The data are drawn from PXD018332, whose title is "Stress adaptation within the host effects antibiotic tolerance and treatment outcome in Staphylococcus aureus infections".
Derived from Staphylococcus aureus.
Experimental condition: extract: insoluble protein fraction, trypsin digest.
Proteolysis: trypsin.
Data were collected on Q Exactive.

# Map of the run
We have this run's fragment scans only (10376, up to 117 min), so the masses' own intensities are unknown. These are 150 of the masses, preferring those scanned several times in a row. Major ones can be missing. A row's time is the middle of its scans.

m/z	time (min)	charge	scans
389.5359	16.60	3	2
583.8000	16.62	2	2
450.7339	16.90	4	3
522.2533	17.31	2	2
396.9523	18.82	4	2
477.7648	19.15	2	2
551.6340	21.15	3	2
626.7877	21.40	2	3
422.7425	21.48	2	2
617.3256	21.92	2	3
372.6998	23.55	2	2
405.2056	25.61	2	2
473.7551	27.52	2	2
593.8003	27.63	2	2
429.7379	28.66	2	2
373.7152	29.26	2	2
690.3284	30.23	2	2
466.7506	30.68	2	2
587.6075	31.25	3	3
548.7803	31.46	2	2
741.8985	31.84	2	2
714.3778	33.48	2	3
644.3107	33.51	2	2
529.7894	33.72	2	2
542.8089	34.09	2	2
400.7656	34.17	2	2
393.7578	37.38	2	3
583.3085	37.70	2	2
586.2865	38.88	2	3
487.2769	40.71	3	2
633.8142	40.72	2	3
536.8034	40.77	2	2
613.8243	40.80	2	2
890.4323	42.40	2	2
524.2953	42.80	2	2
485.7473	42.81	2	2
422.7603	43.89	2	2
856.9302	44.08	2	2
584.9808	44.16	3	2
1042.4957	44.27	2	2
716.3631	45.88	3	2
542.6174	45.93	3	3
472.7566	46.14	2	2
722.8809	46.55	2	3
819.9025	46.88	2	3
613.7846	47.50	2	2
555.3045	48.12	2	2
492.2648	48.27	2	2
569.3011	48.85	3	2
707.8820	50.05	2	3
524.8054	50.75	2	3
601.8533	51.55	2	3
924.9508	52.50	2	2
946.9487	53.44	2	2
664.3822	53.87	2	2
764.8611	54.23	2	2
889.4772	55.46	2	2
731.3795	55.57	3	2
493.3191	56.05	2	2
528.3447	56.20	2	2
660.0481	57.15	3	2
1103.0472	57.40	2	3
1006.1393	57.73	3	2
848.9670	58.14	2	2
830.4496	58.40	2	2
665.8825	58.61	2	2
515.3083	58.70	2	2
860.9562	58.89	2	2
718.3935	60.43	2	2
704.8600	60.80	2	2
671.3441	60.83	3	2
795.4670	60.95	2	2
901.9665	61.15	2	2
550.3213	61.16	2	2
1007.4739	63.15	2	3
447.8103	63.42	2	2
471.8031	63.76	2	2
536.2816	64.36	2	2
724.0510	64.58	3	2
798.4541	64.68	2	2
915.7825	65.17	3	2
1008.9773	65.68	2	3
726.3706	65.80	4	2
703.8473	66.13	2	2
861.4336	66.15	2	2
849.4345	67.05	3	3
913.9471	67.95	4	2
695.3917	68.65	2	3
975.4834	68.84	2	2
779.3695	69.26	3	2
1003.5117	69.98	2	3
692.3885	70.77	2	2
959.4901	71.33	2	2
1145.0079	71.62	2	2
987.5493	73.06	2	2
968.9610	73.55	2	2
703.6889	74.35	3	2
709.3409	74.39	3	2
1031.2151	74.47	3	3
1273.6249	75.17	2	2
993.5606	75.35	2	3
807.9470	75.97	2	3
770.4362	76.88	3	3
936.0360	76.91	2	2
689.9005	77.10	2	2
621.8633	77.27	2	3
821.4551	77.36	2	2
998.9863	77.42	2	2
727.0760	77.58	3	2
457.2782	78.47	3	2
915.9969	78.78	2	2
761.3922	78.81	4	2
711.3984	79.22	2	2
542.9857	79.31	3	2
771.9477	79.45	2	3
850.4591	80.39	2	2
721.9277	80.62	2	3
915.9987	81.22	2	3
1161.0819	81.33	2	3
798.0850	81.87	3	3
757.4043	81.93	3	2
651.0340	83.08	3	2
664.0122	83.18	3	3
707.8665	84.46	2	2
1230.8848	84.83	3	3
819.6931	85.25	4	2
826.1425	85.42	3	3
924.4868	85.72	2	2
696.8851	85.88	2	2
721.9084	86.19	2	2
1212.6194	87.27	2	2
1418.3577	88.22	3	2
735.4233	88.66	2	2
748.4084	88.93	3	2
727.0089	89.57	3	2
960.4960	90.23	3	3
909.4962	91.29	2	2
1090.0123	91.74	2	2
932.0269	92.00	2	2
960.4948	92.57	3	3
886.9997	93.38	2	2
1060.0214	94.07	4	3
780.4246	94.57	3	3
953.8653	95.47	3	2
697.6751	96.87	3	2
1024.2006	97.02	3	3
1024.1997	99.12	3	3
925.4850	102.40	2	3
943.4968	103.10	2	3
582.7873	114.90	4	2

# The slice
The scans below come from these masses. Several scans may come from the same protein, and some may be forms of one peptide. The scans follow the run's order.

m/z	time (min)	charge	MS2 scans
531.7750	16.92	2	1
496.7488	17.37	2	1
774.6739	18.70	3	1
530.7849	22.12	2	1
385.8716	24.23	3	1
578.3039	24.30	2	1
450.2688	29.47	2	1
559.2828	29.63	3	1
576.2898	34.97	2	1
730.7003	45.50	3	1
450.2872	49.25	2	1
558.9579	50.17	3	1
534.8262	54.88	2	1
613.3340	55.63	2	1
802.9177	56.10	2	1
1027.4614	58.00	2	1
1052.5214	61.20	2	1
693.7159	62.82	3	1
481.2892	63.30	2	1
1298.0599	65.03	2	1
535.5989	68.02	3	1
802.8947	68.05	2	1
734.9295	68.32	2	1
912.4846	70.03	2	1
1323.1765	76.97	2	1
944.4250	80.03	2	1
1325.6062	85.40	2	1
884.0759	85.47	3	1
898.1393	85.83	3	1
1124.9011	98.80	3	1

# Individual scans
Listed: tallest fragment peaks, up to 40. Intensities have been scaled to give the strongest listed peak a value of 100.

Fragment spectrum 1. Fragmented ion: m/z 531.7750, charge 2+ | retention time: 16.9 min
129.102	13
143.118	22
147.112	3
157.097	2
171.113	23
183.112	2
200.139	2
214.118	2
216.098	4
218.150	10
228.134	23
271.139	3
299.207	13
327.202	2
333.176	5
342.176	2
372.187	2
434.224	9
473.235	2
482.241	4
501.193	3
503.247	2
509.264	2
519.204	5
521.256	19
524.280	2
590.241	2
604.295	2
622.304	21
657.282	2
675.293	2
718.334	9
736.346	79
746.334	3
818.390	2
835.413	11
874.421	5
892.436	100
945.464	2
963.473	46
Best match: VAGVNTSTDAK (confidence 0.99)
Peak identities: y9+ (892.436), y7+ (736.346), y10+ (963.473), b2+ (171.113), b3+ (228.134), a2+ (143.118), y6+ (622.304), y5+ (521.256), a4+ (299.207), y1-H2O+ (129.102), y8+ (835.413), y2+ (218.150), y7-H2O+ (718.334), y4+ (434.224), y9-H2O+ (874.421), y3+ (333.176), y10++ (482.241), internal-NT (216.098), y1+ (147.112), internal-GVN (271.139), internal-GVNT (372.187), internal-AGVN (342.176), a3+ (200.139), y10-H2O+ (945.464), b4+ (327.202), internal-GV (157.097), y6-H2O+ (604.295), internal-VN (214.118), y10-H2O++ (473.235), b6-H2O+ (524.280), y5-H2O+ (503.247), y8-NH3+ (818.390)

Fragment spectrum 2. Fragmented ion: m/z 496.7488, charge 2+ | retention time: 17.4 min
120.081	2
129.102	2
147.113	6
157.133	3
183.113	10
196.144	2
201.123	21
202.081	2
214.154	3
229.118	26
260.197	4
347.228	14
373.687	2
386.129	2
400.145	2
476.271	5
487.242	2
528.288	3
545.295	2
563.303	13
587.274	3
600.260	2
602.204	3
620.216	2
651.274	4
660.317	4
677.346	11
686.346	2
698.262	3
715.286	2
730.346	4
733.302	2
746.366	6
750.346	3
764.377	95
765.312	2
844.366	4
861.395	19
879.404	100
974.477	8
Best match: IDSNSESLK (confidence 0.99)
Peak identities: y8+ (879.404), y7+ (764.377), b2+ (229.118), a2+ (201.123), y8-H2O+ (861.395), y3+ (347.228), y5+ (563.303), y6+ (677.346), y1+ (147.113), y7-H2O+ (746.366), y4+ (476.271), y6-NH3+ (660.317), y2+ (260.197), b7-H2O+ (715.286), y1-H2O+ (129.102), y7-H2O++ (373.687), b7+ (733.302), y5-H2O+ (545.295), internal-SN (202.081)

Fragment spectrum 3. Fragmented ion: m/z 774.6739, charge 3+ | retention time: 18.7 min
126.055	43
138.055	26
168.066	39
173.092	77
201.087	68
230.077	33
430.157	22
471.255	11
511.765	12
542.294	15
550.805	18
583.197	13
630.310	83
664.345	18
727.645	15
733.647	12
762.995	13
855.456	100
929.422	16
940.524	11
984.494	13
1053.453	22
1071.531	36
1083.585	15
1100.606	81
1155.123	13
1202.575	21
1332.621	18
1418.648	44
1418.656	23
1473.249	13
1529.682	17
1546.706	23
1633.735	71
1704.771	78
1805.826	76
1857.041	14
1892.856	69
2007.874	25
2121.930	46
Best match: AENDSTASQSEMSEPKPQEEK (confidence 0.99)
Peak identities: y7+ (855.456), y5+ (630.310), y15+ (1704.771), a2+ (173.092), y16+ (1805.826), y14+ (1633.735), y17+ (1892.856), b2+ (201.087), y19+ (2121.930), y12+ (1418.648), y9+ (1071.531), internal-ND (230.077), y18+ (2007.874), y13+ (1546.706), b4+ (430.157), y10+ (1202.575), y13-NH3+ (1529.682), y8+ (984.494)

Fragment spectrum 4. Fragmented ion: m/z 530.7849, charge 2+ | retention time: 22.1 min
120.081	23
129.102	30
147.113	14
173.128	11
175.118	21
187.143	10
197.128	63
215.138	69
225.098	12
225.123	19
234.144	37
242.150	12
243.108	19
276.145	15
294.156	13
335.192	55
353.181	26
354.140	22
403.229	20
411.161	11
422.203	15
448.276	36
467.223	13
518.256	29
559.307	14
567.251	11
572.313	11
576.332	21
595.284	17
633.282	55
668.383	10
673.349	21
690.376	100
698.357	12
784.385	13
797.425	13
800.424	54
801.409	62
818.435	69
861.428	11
Best match: ELQNQLTSK (confidence 0.99)
Peak identities: y6+ (690.376), a2+ (215.138), y7+ (818.435), y7-NH3+ (801.409), y3+ (335.192), y7-H2O+ (800.424), y2+ (234.144), y4+ (448.276), y1-H2O+ (129.102), b3-H2O+ (353.181), y5+ (576.332), y6-NH3+ (673.349), b2-H2O+ (225.123), internal-QN (243.108), b5-H2O+ (595.284), y1+ (147.113), y5-NH3+ (559.307), b4-H2O+ (467.223), internal-LQ (242.150)
Probable second peptide in the scan: GVHSADFNKDDIDR (3+, m/z 530.25): y1+ (175.118), b3+ (294.156), y3+ (403.229), y4+ (518.256), b6+ (567.251), y5+ (633.282)

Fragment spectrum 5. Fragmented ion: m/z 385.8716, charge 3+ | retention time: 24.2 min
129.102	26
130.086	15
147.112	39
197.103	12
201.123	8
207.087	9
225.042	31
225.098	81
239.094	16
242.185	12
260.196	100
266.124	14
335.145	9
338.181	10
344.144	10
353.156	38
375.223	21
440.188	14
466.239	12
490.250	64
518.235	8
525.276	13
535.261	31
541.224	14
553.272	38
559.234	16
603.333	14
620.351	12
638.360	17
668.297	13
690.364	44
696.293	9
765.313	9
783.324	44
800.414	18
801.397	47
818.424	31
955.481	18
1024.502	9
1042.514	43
Best match: LSHQSIDDLK (confidence 0.99)
Peak identities: y2+ (260.196), internal-SH (225.098), y4+ (490.250), y7-NH3+ (801.397), y6+ (690.364), y9+ (1042.514), y1+ (147.112), b5+ (553.272), internal-SHQ (353.156), b5-H2O+ (535.261), y7+ (818.424), y1-H2O+ (129.102), y3+ (375.223), y8+ (955.481), y7-H2O+ (800.414), y1-NH3+ (130.086), y5+ (603.333), internal-SHQS (440.188), internal-HQ (266.124), a5+ (525.276), b4+ (466.239), internal-SH-CO (197.103), y2-H2O+ (242.185), b3+ (338.181), internal-IDD (344.144), internal-SHQ-H2O (335.145), internal-SH-H2O (207.087), y9-H2O+ (1024.502), b2+ (201.123)

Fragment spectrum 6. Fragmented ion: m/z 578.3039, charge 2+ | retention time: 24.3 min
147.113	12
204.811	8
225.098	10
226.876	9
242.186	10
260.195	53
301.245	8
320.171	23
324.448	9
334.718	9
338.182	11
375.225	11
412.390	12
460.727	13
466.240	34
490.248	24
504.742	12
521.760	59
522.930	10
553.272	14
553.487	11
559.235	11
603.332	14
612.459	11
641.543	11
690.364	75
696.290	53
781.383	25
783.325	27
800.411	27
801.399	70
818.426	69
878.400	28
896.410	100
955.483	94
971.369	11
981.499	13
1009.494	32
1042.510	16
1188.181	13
Same neutral mass as scan 5, at another charge and at about the same time. Shared peaks include that scan's y2+, y3+, y4+, y5+, y6+, y7+, y8+ and y9+.
Best match: LSHQSIDDLK (confidence 0.99)
Peak identities: b8+ (896.410), y8+ (955.483), y6+ (690.364), y7-NH3+ (801.399), y7+ (818.426), y9++ (521.760), y2+ (260.195), b4+ (466.240), b9+ (1009.494), b8-H2O+ (878.400), y7-H2O+ (800.411), b7+ (781.383), y4+ (490.248), b3-H2O+ (320.171), y9+ (1042.510), y5+ (603.332), b5+ (553.272), a9+ (981.499), y1+ (147.113), y3+ (375.225), b3+ (338.182), internal-SH (225.098), y2-H2O+ (242.186)

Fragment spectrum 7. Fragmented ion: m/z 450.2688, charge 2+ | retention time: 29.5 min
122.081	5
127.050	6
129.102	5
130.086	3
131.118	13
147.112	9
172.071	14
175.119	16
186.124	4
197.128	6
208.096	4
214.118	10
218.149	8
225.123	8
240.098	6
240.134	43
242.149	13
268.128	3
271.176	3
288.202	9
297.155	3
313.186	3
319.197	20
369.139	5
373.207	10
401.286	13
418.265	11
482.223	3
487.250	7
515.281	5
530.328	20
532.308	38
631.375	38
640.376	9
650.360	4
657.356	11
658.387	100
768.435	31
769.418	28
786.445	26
Best match: IQQELIR (confidence 0.99)
Peak identities: y5+ (658.387), y6-H2O+ (768.435), y6-NH3+ (769.418), y6+ (786.445), y4+ (530.328), y1+ (175.119), b2+ (242.149), y3+ (401.286), y2+ (288.202), y5-H2O+ (640.376), b2-NH3+ (225.123), y2-NH3+ (271.176), b4-NH3+ (482.223)

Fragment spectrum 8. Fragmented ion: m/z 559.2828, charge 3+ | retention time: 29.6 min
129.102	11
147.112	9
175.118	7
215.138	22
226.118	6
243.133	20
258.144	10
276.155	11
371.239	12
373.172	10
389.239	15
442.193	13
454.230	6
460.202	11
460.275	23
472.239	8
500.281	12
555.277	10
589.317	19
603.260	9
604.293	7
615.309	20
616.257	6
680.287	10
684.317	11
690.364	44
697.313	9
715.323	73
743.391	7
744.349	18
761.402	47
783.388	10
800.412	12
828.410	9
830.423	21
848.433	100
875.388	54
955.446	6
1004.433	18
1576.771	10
Best match: VDKEDQISATEAIEK (confidence 0.99)
Peak identities: y8+ (848.433), b6+ (715.323), y7+ (761.402), y6+ (690.364), y4+ (460.275), y8-H2O+ (830.423), y5+ (589.317), y3+ (389.239), a7+ (800.412), y1-H2O+ (129.102), y2+ (276.155), y2-H2O+ (258.144), internal-DKE (373.172), y14+ (1576.771), y1+ (147.112), b6-H2O+ (697.313), b7+ (828.410), b4+ (472.239), y7-H2O+ (743.391), b4-H2O+ (454.230)
Probable second peptide in the scan: IEMEDEPVR (2+, m/z 559.26): y1+ (175.118), b2+ (243.133), y3+ (371.239), y4+ (500.281), y5+ (615.309), y6+ (744.349), y7+ (875.388), y8+ (1004.433)

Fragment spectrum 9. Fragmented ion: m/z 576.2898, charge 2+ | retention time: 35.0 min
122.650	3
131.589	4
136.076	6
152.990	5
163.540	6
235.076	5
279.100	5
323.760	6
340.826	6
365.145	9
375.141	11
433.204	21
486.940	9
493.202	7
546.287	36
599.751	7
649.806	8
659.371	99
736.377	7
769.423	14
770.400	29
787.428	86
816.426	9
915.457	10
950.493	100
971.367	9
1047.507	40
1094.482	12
Best match: NSYQLIEER (confidence 0.99)
Peak identities: y7+ (950.493), y5+ (659.371), y6+ (787.428), y4+ (546.287), y6-NH3+ (770.400), y3+ (433.204), y6-H2O+ (769.423), b3+ (365.145), b4+ (493.202), immonium Y (136.076)

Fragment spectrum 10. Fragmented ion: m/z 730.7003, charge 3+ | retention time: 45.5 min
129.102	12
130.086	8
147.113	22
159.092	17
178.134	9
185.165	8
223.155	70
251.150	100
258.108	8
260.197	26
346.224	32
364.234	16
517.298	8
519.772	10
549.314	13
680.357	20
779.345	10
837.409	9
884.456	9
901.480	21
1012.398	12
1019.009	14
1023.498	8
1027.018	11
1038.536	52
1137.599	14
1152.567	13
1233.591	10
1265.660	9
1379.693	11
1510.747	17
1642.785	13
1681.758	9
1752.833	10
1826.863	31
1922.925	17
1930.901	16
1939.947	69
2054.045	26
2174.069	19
Best match: HLLGQMMNQVHQQQQELK (confidence 0.99)
Peak identities: b2+ (251.150), a2+ (223.155), y16+ (1939.947), y8+ (1038.536), b3-H2O+ (346.224), y15+ (1826.863), y2+ (260.197), y1+ (147.113), y7+ (901.480), b6+ (680.357), y12+ (1510.747), y16-NH3+ (1922.925), b3+ (364.234), b16+ (1930.901), y9+ (1137.599), b5+ (549.314), b10+ (1152.567), y1-H2O+ (129.102), y17++ (1027.018), y11+ (1379.693), y8++ (519.772), y10+ (1265.660), b14++ (837.409), internal-QE (258.108), y1-NH3+ (130.086), y4+ (517.298)

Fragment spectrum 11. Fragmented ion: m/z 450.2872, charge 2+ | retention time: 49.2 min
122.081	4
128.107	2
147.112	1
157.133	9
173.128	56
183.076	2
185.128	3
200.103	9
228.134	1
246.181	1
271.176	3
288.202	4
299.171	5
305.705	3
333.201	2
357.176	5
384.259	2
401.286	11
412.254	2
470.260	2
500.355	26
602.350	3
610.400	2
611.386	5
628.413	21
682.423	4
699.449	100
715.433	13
Best match: SIAQVILR (confidence 0.99)
Peak identities: y6+ (699.449), a2+ (173.128), y4+ (500.355), y5+ (628.413), y3+ (401.286), internal-AQ (200.103), internal-IA-CO (157.133), y5-NH3+ (611.386), internal-AQV (299.171), y6-NH3+ (682.423), y2+ (288.202), y2-NH3+ (271.176), internal-IA (185.128), y3-NH3+ (384.259), internal-IAQV (412.254), internal-QV (228.134)

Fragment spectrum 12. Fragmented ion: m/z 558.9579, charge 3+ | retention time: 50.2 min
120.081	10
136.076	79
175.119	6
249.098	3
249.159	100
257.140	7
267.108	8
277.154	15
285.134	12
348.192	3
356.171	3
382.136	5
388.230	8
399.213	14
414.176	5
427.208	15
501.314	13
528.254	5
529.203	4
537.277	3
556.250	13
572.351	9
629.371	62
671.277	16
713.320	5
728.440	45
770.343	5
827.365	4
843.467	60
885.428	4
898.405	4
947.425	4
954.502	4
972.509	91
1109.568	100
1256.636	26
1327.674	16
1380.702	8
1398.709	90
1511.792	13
Best match: YIAAFHEDVGALNVR (confidence 0.99)
Peak identities: a2+ (249.159), y10+ (1109.568), y9+ (972.509), y13+ (1398.709), immonium Y (136.076), y6+ (629.371), y8+ (843.467), y7+ (728.440), y11+ (1256.636), y12+ (1327.674), internal-AAFH (427.208), b2+ (277.154), y4+ (501.314), y14+ (1511.792), internal-FH (285.134), immonium F (120.081), y5+ (572.351), internal-HE (267.108), y3+ (388.230), y13-H2O+ (1380.702), internal-FH-CO (257.140), y1+ (175.119), internal-HED (382.136), internal-FHE (414.176), b8+ (947.425), y9-H2O+ (954.502), internal-FHED (529.203), internal-AFH (356.171), internal-HE-H2O (249.098), b3+ (348.192)

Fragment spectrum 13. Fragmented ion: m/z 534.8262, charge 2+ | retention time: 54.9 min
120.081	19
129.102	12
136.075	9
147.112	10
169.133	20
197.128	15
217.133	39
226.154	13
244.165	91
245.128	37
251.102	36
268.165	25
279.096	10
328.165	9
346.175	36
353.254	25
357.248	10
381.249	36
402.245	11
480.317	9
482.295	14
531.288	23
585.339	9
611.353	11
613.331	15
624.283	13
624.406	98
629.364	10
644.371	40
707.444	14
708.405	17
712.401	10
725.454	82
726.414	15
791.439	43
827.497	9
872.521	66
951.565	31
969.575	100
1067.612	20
Best match: VPFTPGLIPK (confidence 0.99)
Peak identities: y9+ (969.575), y6+ (624.406), y2+ (244.165), y7+ (725.454), y8+ (872.521), internal-PF-CO (217.133), internal-PF (245.128), internal-PFT (346.175), internal-PGLI (381.249), y9-H2O+ (951.565), internal-PGL (268.165), a2+ (169.133), immonium F (120.081), b2+ (197.128), internal-PFTPGL (613.331), y7-H2O+ (707.444), y2-H2O+ (226.154), y1-H2O+ (129.102), b7+ (712.401), y1+ (147.112), y3+ (357.248), internal-PFT-H2O (328.165)

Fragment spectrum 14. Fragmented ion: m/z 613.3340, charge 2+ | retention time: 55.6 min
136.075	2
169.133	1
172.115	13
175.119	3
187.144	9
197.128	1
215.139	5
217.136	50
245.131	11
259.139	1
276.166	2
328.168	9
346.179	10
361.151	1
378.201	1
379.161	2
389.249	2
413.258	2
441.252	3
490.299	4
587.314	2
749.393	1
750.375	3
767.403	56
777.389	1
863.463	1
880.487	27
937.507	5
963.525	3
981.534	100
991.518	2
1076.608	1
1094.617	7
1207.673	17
Best match: MITLYNTLTR (confidence 0.99)
Peak identities: y8+ (981.534), y6+ (767.403), a2+ (217.136), y7+ (880.487), b2+ (245.131), b3+ (346.179), b3-H2O+ (328.168), internal-IT-CO (187.144), y9+ (1094.617), internal-IT (215.139), y4+ (490.299), y6-NH3+ (750.375), y1+ (175.119), b4-H2O+ (441.252), y8-H2O+ (963.525), y5-NH3+ (587.314), y2+ (276.166), immonium Y (136.075), y3+ (389.249), internal-YNT (379.161), internal-IT-H2O (197.128), y2-NH3+ (259.139), y6-H2O+ (749.393), y7-NH3+ (863.463), y9-H2O+ (1076.608), internal-YNT-H2O (361.151), internal-TLY (378.201)

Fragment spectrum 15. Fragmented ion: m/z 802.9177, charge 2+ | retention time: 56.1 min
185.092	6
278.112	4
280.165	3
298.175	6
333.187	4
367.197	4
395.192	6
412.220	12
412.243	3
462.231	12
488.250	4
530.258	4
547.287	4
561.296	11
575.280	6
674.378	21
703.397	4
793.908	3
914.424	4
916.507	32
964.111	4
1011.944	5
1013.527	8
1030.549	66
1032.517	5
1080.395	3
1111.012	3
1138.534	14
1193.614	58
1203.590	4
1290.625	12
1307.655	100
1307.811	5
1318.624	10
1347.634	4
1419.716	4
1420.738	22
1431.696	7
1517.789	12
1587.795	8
Best match: SPINYNLELVESAR (confidence 0.99)
Peak identities: y11+ (1307.655), y9+ (1030.549), y10+ (1193.614), y8+ (916.507), y12+ (1420.738), y6+ (674.378), y4+ (462.231), b4+ (412.220), y13+ (1517.789), y11-NH3+ (1290.625), y5+ (561.296), y9-NH3+ (1013.527), b2+ (185.092), b5+ (575.280), b4-NH3+ (395.192), b3+ (298.175), b8-NH3+ (914.424), y3+ (333.187), internal-PINY (488.250), a5+ (547.287), internal-NY (278.112), b3-H2O+ (280.165), prec-H2O++ (793.908)

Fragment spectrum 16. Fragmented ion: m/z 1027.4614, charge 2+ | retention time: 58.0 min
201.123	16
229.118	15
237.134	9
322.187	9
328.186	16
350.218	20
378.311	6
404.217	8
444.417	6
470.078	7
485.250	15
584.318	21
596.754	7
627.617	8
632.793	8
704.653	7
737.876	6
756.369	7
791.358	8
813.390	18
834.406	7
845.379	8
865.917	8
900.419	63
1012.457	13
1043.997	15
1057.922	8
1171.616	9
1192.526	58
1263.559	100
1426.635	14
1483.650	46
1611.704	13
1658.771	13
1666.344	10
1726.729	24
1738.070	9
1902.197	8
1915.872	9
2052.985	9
Best match: DLVDQGYAYESGGDVYFR (confidence 0.99)
Peak identities: y11+ (1263.559), y8+ (900.419), y10+ (1192.526), y13+ (1483.650), y15+ (1726.729), y4+ (584.318), y7+ (813.390), b3+ (328.186), a2+ (201.123), y3+ (485.250), b2+ (229.118), y12+ (1426.635), y14+ (1611.704), y2+ (322.187), b7+ (791.358), y6+ (756.369)

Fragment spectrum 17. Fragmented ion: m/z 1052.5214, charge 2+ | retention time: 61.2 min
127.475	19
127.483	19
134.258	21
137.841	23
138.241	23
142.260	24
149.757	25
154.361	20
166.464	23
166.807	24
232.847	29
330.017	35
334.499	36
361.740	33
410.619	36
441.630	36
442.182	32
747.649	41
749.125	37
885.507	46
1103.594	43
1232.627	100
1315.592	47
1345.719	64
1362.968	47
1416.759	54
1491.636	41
Best match: SEQSQQAIESMIQQQLQK (confidence 0.90)
Peak identities: y10+ (1232.627), y11+ (1345.719), y12+ (1416.759), b12-NH3+ (1315.592), y7+ (885.507), y9+ (1103.594)

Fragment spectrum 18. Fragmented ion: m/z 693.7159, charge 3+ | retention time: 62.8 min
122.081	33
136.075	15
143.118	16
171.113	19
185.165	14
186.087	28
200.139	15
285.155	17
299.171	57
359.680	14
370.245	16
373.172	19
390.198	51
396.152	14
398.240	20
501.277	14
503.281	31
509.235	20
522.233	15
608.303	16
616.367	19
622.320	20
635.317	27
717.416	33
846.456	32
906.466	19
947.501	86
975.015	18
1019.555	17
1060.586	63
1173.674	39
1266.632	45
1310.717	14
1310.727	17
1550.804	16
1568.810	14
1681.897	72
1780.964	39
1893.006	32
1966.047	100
Best match: IGQVIEEHLLTETLINEK (confidence 0.99)
Peak identities: y17+ (1966.047), y8+ (947.501), y14+ (1681.897), y9+ (1060.586), b3+ (299.171), y3+ (390.198), y15+ (1780.964), y10+ (1173.674), y6+ (717.416), y7+ (846.456), y4+ (503.281), internal-GQ (186.087), internal-IEEH (509.235), b4+ (398.240), b2+ (171.113), y5+ (616.367), b8+ (906.466), y3-NH3+ (373.172), y17-NH3++ (975.015), internal-GQV (285.155), y11+ (1310.727), b9+ (1019.555), y13-H2O+ (1550.804), a2+ (143.118), a4+ (370.245), internal-EEH (396.152), y13+ (1568.810), b9-H2O++ (501.277)

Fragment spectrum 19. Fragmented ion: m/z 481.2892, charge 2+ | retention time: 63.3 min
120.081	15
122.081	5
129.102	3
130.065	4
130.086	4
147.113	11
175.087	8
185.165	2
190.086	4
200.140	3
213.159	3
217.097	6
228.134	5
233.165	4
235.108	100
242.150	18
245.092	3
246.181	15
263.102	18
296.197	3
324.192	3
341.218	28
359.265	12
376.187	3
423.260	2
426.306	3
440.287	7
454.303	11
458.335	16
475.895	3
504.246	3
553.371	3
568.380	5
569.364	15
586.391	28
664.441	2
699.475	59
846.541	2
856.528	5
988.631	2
Best match: DFLQVIVK (confidence 0.99)
Peak identities: a2+ (235.108), y6+ (699.475), internal-LQV (341.218), y5+ (586.391), b2+ (263.102), internal-LQ (242.150), y4+ (458.335), immonium F (120.081), y5-NH3+ (569.364), y2+ (246.181), y3+ (359.265), y1+ (147.113), internal-LQVI (454.303), internal-QVIV (440.287), internal-QV (228.134), y1-NH3+ (130.086), b3+ (376.187), y1-H2O+ (129.102), b2-H2O+ (245.092), b4+ (504.246), internal-VI (213.159), internal-QV-CO (200.140), internal-VI-CO (185.165), y7+ (846.541)

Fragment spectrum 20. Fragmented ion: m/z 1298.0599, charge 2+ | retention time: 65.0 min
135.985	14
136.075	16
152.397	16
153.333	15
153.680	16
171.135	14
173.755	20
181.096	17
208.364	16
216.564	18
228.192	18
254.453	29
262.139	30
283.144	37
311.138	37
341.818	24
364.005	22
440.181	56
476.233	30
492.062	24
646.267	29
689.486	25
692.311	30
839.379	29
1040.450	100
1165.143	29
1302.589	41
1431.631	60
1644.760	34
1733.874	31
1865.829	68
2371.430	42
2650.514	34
Best match: YFEYQGYNVEYVSNFTDVDDK (confidence 0.99)
Peak identities: y9+ (1040.450), y12+ (1431.631), b3+ (440.181), y11+ (1302.589), a2+ (283.144), b2+ (311.138), y14+ (1644.760), y6+ (692.311), y2+ (262.139), y4+ (476.233), y7+ (839.379), immonium Y (136.075)

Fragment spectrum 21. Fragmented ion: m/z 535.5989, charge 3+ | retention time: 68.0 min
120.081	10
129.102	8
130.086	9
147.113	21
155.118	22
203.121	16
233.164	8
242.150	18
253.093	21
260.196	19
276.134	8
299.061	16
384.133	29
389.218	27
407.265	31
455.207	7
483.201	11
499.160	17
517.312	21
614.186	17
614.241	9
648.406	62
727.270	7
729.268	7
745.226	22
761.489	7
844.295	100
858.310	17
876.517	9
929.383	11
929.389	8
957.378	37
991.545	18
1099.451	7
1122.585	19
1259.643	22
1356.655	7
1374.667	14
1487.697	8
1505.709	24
Best match: VMDHMDDIIQFIK (confidence 0.99)
Peak identities: b7+ (844.295), y5+ (648.406), b8+ (957.378), y3+ (407.265), internal-MDH (384.133), internal-IQF (389.218), y12+ (1505.709), y10+ (1259.643), internal-DH (253.093), y1+ (147.113), y4-H2O+ (517.312), y9+ (1122.585), y2+ (260.196), y8+ (991.545), internal-IQ (242.150), internal-DHMD (499.160), a2+ (203.121), y11+ (1374.667), b4+ (483.201), a8+ (929.383), immonium F (120.081), y1-NH3+ (130.086), y7+ (876.517), b5+ (614.241), internal-QF (276.134), y12-H2O+ (1487.697), y1-H2O+ (129.102), b6+ (729.268), a4+ (455.207), y6+ (761.489), y11-H2O+ (1356.655)

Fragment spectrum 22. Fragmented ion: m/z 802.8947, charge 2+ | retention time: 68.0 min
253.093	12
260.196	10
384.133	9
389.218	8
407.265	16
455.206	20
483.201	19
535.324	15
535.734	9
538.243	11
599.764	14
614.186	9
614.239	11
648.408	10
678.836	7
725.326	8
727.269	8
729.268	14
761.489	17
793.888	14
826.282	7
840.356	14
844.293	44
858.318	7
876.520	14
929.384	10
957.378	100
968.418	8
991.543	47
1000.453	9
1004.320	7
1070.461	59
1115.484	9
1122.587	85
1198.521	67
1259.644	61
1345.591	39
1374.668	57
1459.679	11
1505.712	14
Same neutral mass as scan 21, in a different charge state and at about the same time. The peaks in common include that scan's y5+, y6+, y7+, y8+, y9+, y10+, y11+ and y12+.
Best match: VMDHMDDIIQFIK (confidence 0.99)
Peak identities: b8+ (957.378), y9+ (1122.587), b10+ (1198.521), y10+ (1259.644), b9+ (1070.461), y11+ (1374.668), y8+ (991.543), b7+ (844.293), b11+ (1345.591), a4+ (455.206), b4+ (483.201), y6+ (761.489), y3+ (407.265), y4+ (535.324), b6+ (729.268), y7+ (876.520), prec-H2O++ (793.888), b10++ (599.764), y12+ (1505.712), internal-DH (253.093), b5+ (614.239), a8+ (929.384), y5+ (648.408), y2+ (260.196), internal-MDH (384.133), b9++ (535.734), internal-IQF (389.218), y11-H2O++ (678.836), b7-H2O+ (826.282)

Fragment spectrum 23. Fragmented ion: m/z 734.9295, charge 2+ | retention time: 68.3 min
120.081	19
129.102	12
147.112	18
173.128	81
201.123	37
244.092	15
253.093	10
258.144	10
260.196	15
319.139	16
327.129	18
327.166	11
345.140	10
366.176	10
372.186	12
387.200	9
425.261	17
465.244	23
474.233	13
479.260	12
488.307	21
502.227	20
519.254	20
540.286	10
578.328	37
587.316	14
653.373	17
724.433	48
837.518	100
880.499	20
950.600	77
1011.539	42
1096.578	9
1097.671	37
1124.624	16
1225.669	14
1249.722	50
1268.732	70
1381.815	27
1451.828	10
Best match: SLGNFILVHDIIK (confidence 0.99)
Peak identities: y7+ (837.518), a2+ (173.128), y8+ (950.600), y11+ (1268.732), y6+ (724.433), b2+ (201.123), y9+ (1097.671), y12+ (1381.815), internal-LVHD (465.244), y4+ (488.307), b5+ (519.254), b5-NH3+ (502.227), immonium F (120.081), y1+ (147.112), internal-GNF (319.139), y2+ (260.196), y1-H2O+ (129.102), internal-HDII (479.260), b4+ (372.186), internal-HD (253.093), internal-HDI (366.176), b3+ (258.144), b10+ (1096.578)
Probable second peptide in the scan: NETIMNIIDHIR (2+, m/z 734.88): b2+ (244.092), b3+ (345.140), y3+ (425.261), y4+ (540.286), y5+ (653.373), y7+ (880.499), y8+ (1011.539), y9+ (1124.624), y10+ (1225.669)

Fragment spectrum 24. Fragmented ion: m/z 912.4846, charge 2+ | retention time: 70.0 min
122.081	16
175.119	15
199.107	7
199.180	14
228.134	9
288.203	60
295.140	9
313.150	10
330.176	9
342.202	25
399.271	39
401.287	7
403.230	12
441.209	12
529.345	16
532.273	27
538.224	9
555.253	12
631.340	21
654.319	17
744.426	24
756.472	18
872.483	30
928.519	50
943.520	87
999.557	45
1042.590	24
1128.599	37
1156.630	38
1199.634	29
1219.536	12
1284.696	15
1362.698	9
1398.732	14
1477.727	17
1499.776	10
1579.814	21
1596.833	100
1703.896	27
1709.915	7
Best match: NLPTNQNVAQLVEDLR (confidence 0.99)
Peak identities: y14+ (1596.833), y8+ (943.520), y2+ (288.203), y10+ (1156.630), y7+ (872.483), y4+ (532.273), internal-LVE (342.202), y9+ (1042.590), y6+ (744.426), y14-NH3+ (1579.814), y5+ (631.340), internal-PTNQNV (654.319), y11+ (1284.696), y1+ (175.119), y12+ (1398.732), internal-PTNQN (555.253), internal-PTNQ (441.209), y3+ (403.230), internal-PTN (313.150), y13+ (1499.776), internal-PTN-H2O (295.140), b2+ (228.134), internal-PT (199.107), y15+ (1709.915)

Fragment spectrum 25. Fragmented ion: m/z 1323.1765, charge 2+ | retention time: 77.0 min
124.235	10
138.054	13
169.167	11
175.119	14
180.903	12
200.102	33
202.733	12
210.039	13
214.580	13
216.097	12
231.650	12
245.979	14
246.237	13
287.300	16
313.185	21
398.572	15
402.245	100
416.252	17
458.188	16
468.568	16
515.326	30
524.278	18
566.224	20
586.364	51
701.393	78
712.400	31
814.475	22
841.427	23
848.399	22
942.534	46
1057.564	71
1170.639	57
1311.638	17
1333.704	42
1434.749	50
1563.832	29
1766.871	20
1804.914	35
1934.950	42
Best match: AQIATNIENQQTYIDQIDAILNR (confidence 0.99)
Peak identities: y3+ (402.245), y6+ (701.393), y9+ (1057.564), y10+ (1170.639), y5+ (586.364), y12+ (1434.749), y8+ (942.534), y11+ (1333.704), y15+ (1804.914), b2+ (200.102), b7+ (712.400), y4+ (515.326), y7+ (814.475), b3+ (313.185), y1+ (175.119), internal-TN (216.097)

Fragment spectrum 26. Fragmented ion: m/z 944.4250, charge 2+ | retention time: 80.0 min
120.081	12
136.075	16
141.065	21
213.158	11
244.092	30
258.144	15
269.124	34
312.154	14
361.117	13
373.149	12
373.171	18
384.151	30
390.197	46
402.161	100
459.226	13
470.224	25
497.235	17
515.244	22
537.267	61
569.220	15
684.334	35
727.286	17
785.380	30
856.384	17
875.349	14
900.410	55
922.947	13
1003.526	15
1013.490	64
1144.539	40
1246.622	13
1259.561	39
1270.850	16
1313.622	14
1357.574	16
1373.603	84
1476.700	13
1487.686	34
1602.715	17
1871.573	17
Best match: GTQDINDMLDTFFNEK (confidence 0.99)
Peak identities: b4+ (402.161), y11+ (1373.603), y8+ (1013.490), y4+ (537.267), y7+ (900.410), y3+ (390.197), y9+ (1144.539), y10+ (1259.561), y5+ (684.334), b3-H2O+ (269.124), internal-QD (244.092), b4-H2O+ (384.151), y6+ (785.380), b5+ (515.244), b2-H2O+ (141.065), y3-NH3+ (373.171), b5-H2O+ (497.235), b7-NH3+ (727.286), y14-H2O++ (856.384), y2-H2O+ (258.144), b8+ (875.349), internal-NDM (361.117), immonium F (120.081)

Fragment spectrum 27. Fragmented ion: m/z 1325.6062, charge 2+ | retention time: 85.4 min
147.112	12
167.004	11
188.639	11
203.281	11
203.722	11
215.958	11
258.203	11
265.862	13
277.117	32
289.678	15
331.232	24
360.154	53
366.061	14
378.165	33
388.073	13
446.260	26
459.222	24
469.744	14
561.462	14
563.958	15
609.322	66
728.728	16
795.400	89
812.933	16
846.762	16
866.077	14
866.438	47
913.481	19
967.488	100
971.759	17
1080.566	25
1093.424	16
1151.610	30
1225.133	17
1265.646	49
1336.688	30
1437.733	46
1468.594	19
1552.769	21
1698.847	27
Best match: FETVMNDDFNTANAITAWYDLAK (confidence 0.99)
Peak identities: y8+ (967.488), y6+ (795.400), y5+ (609.322), b3-H2O+ (360.154), y11+ (1265.646), y7+ (866.438), y13+ (1437.733), b3+ (378.165), b2+ (277.117), y10+ (1151.610), y12+ (1336.688), y15+ (1698.847), y4+ (446.260), y9+ (1080.566), b4-H2O+ (459.222), y3+ (331.232), y1+ (147.112)

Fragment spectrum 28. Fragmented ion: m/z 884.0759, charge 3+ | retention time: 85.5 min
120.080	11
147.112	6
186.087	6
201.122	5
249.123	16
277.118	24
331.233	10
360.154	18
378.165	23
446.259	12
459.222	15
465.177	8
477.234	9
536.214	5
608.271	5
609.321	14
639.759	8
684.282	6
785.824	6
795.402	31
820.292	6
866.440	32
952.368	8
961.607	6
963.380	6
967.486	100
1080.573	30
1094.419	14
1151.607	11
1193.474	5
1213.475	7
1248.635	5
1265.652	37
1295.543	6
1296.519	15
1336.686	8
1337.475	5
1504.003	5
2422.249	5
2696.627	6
Same neutral mass as scan 27, in a different charge state and at about the same time. The peaks in common include scan 27's y5+, y6+, y7+, y8+, y9+, y10+, y11+ and y12+.
Best match: FETVMNDDFNTANAITAWYDLAK (confidence 0.99)
Peak identities: y8+ (967.486), y11+ (1265.652), y7+ (866.440), y6+ (795.402), y9+ (1080.573), b2+ (277.118), b3+ (378.165), b3-H2O+ (360.154), a2+ (249.123), b11-H2O+ (1296.519), b4-H2O+ (459.222), y5+ (609.321), y4+ (446.259), immonium F (120.080), y10+ (1151.607), y3+ (331.233), b4+ (477.234), y12+ (1336.686), internal-WYD (465.177), b8+ (952.368), b10+ (1213.475), internal-AN (186.087), y1+ (147.112), y2-NH3+ (201.122), b5+ (608.271), internal-AWYD (536.214)

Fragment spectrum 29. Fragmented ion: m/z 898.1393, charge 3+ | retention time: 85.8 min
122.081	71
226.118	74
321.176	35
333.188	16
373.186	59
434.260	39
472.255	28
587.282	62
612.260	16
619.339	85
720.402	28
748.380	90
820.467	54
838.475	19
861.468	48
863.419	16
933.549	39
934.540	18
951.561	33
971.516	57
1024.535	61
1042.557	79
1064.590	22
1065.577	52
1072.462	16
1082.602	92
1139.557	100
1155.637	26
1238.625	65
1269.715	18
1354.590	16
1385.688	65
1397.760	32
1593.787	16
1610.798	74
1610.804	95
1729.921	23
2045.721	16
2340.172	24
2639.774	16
Best match: QANKPVVTLMPQFVDYLEGQLSSK (confidence 0.99)
Peak identities: y10+ (1139.557), y14+ (1610.804), b10+ (1082.602), y7+ (748.380), y6+ (619.339), internal-PQ (226.118), y11+ (1238.625), y12+ (1385.688), internal-PQFVD (587.282), y9+ (1024.535), internal-PQF (373.186), b8-H2O+ (820.467), b10-NH3+ (1065.577), y8+ (861.468), y4+ (434.260), b9-H2O+ (933.549), y3+ (321.176), b9+ (951.561), b7-NH3+ (720.402), internal-PQFV (472.255), b10-H2O+ (1064.590), b8+ (838.475), b9-NH3+ (934.540), y14-NH3+ (1593.787)

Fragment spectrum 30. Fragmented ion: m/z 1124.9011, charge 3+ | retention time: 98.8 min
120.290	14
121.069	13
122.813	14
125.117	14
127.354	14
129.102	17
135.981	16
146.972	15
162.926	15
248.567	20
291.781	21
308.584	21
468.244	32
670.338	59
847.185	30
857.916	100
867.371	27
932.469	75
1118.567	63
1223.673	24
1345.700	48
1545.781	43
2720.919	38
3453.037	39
Best match: DKPLNELLDASQFNEIAENLSVYVTTYASK (confidence 0.60)
Peak identities: b15++ (857.916), y8+ (932.469), y10+ (1118.567), y6+ (670.338), y12+ (1345.700), y14+ (1545.781), y4+ (468.244), y1-H2O+ (129.102)

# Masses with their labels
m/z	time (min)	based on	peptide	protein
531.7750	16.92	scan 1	VAGVNTSTDAK	SAV0385
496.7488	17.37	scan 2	IDSNSESLK	SAV0385
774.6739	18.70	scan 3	AENDSTASQSEMSEPKPQEEK	SAV0385
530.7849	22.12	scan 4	ELQNQLTSK	SAV0385
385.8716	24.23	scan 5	LSHQSIDDLK	cysS
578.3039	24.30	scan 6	LSHQSIDDLK	cysS
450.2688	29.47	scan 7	IQQELIR	DUF445 family protein (A0A641A6G6)
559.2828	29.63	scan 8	VDKEDQISATEAIEK	SAV0385
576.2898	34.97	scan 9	NSYQLIEER	cysS
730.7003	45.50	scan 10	HLLGQMMNQVHQQQQELK	SAV0385
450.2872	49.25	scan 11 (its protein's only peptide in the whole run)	SIAQVILR	Aldo/keto reductase (A0A6A9GV42) (rests on one peptide)
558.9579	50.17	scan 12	YIAAFHEDVGALNVR	cysS
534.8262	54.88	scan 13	VPFTPGLIPK	DUF445 family protein (A0A641A6G6)
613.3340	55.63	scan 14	MITLYNTLTR	cysS
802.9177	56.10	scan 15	SPINYNLELVESAR	cysS
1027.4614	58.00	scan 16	DLVDQGYAYESGGDVYFR	cysS
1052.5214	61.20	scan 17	SEQSQQAIESMIQQQLQK	DUF445 family protein (A0A641A6G6)
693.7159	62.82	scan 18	IGQVIEEHLLTETLINEK	DUF445 family protein (A0A641A6G6)
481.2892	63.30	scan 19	DFLQVIVK	SAV0385
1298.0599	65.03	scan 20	YFEYQGYNVEYVSNFTDVDDK	cysS
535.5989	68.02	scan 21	VMDHMDDIIQFIK	cysS
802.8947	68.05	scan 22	VMDHMDDIIQFIK	cysS
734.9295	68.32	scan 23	SLGNFILVHDIIK	cysS
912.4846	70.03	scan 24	NLPTNQNVAQLVEDLR	SAV0385
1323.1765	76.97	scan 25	AQIATNIENQQTYIDQIDAILNR	cysS
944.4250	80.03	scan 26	GTQDINDMLDTFFNEK	DUF445 family protein (A0A641A6G6)
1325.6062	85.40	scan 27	FETVMNDDFNTANAITAWYDLAK	cysS
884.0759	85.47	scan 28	FETVMNDDFNTANAITAWYDLAK	cysS
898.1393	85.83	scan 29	QANKPVVTLMPQFVDYLEGQLSSK	DUF445 family protein (A0A641A6G6)
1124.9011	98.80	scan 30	DKPLNELLDASQFNEIAENLSVYVTTYASK (uncertain)	DUF445 family protein (A0A641A6G6), if the peptide is right

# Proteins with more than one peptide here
- Scans 1, 2, 3, 4, 8, 10, 19 and 24: 8 peptides of Uncharacterized protein SAV0385 (SAV0385, P60854). These scans cover residues 77-84, 89-104, 115-150, 194-204, 220-234 and 288-308 of its 318 residues.
- Scans 5, 6, 9, 12, 14, 15, 16, 20, 21, 22, 23, 25, 27 and 28: 11 peptides of Cysteine--tRNA ligase (cysS, Q932G0). These scans cover residues 1-10, 53-73, 92-106, 114-144, 154-163, 269-281, 299-312 and 320-374 of its 466 residues.
- Scans 7, 13, 17, 18, 26 and 29: 6 peptides of DUF445 family protein (D7S40_12070, A0A641A6G6). These scans cover residues 43-52, 61-78, 81-98, 181-196, 216-222 and 276-299 of its 374 residues. Scan 30 may belong here too.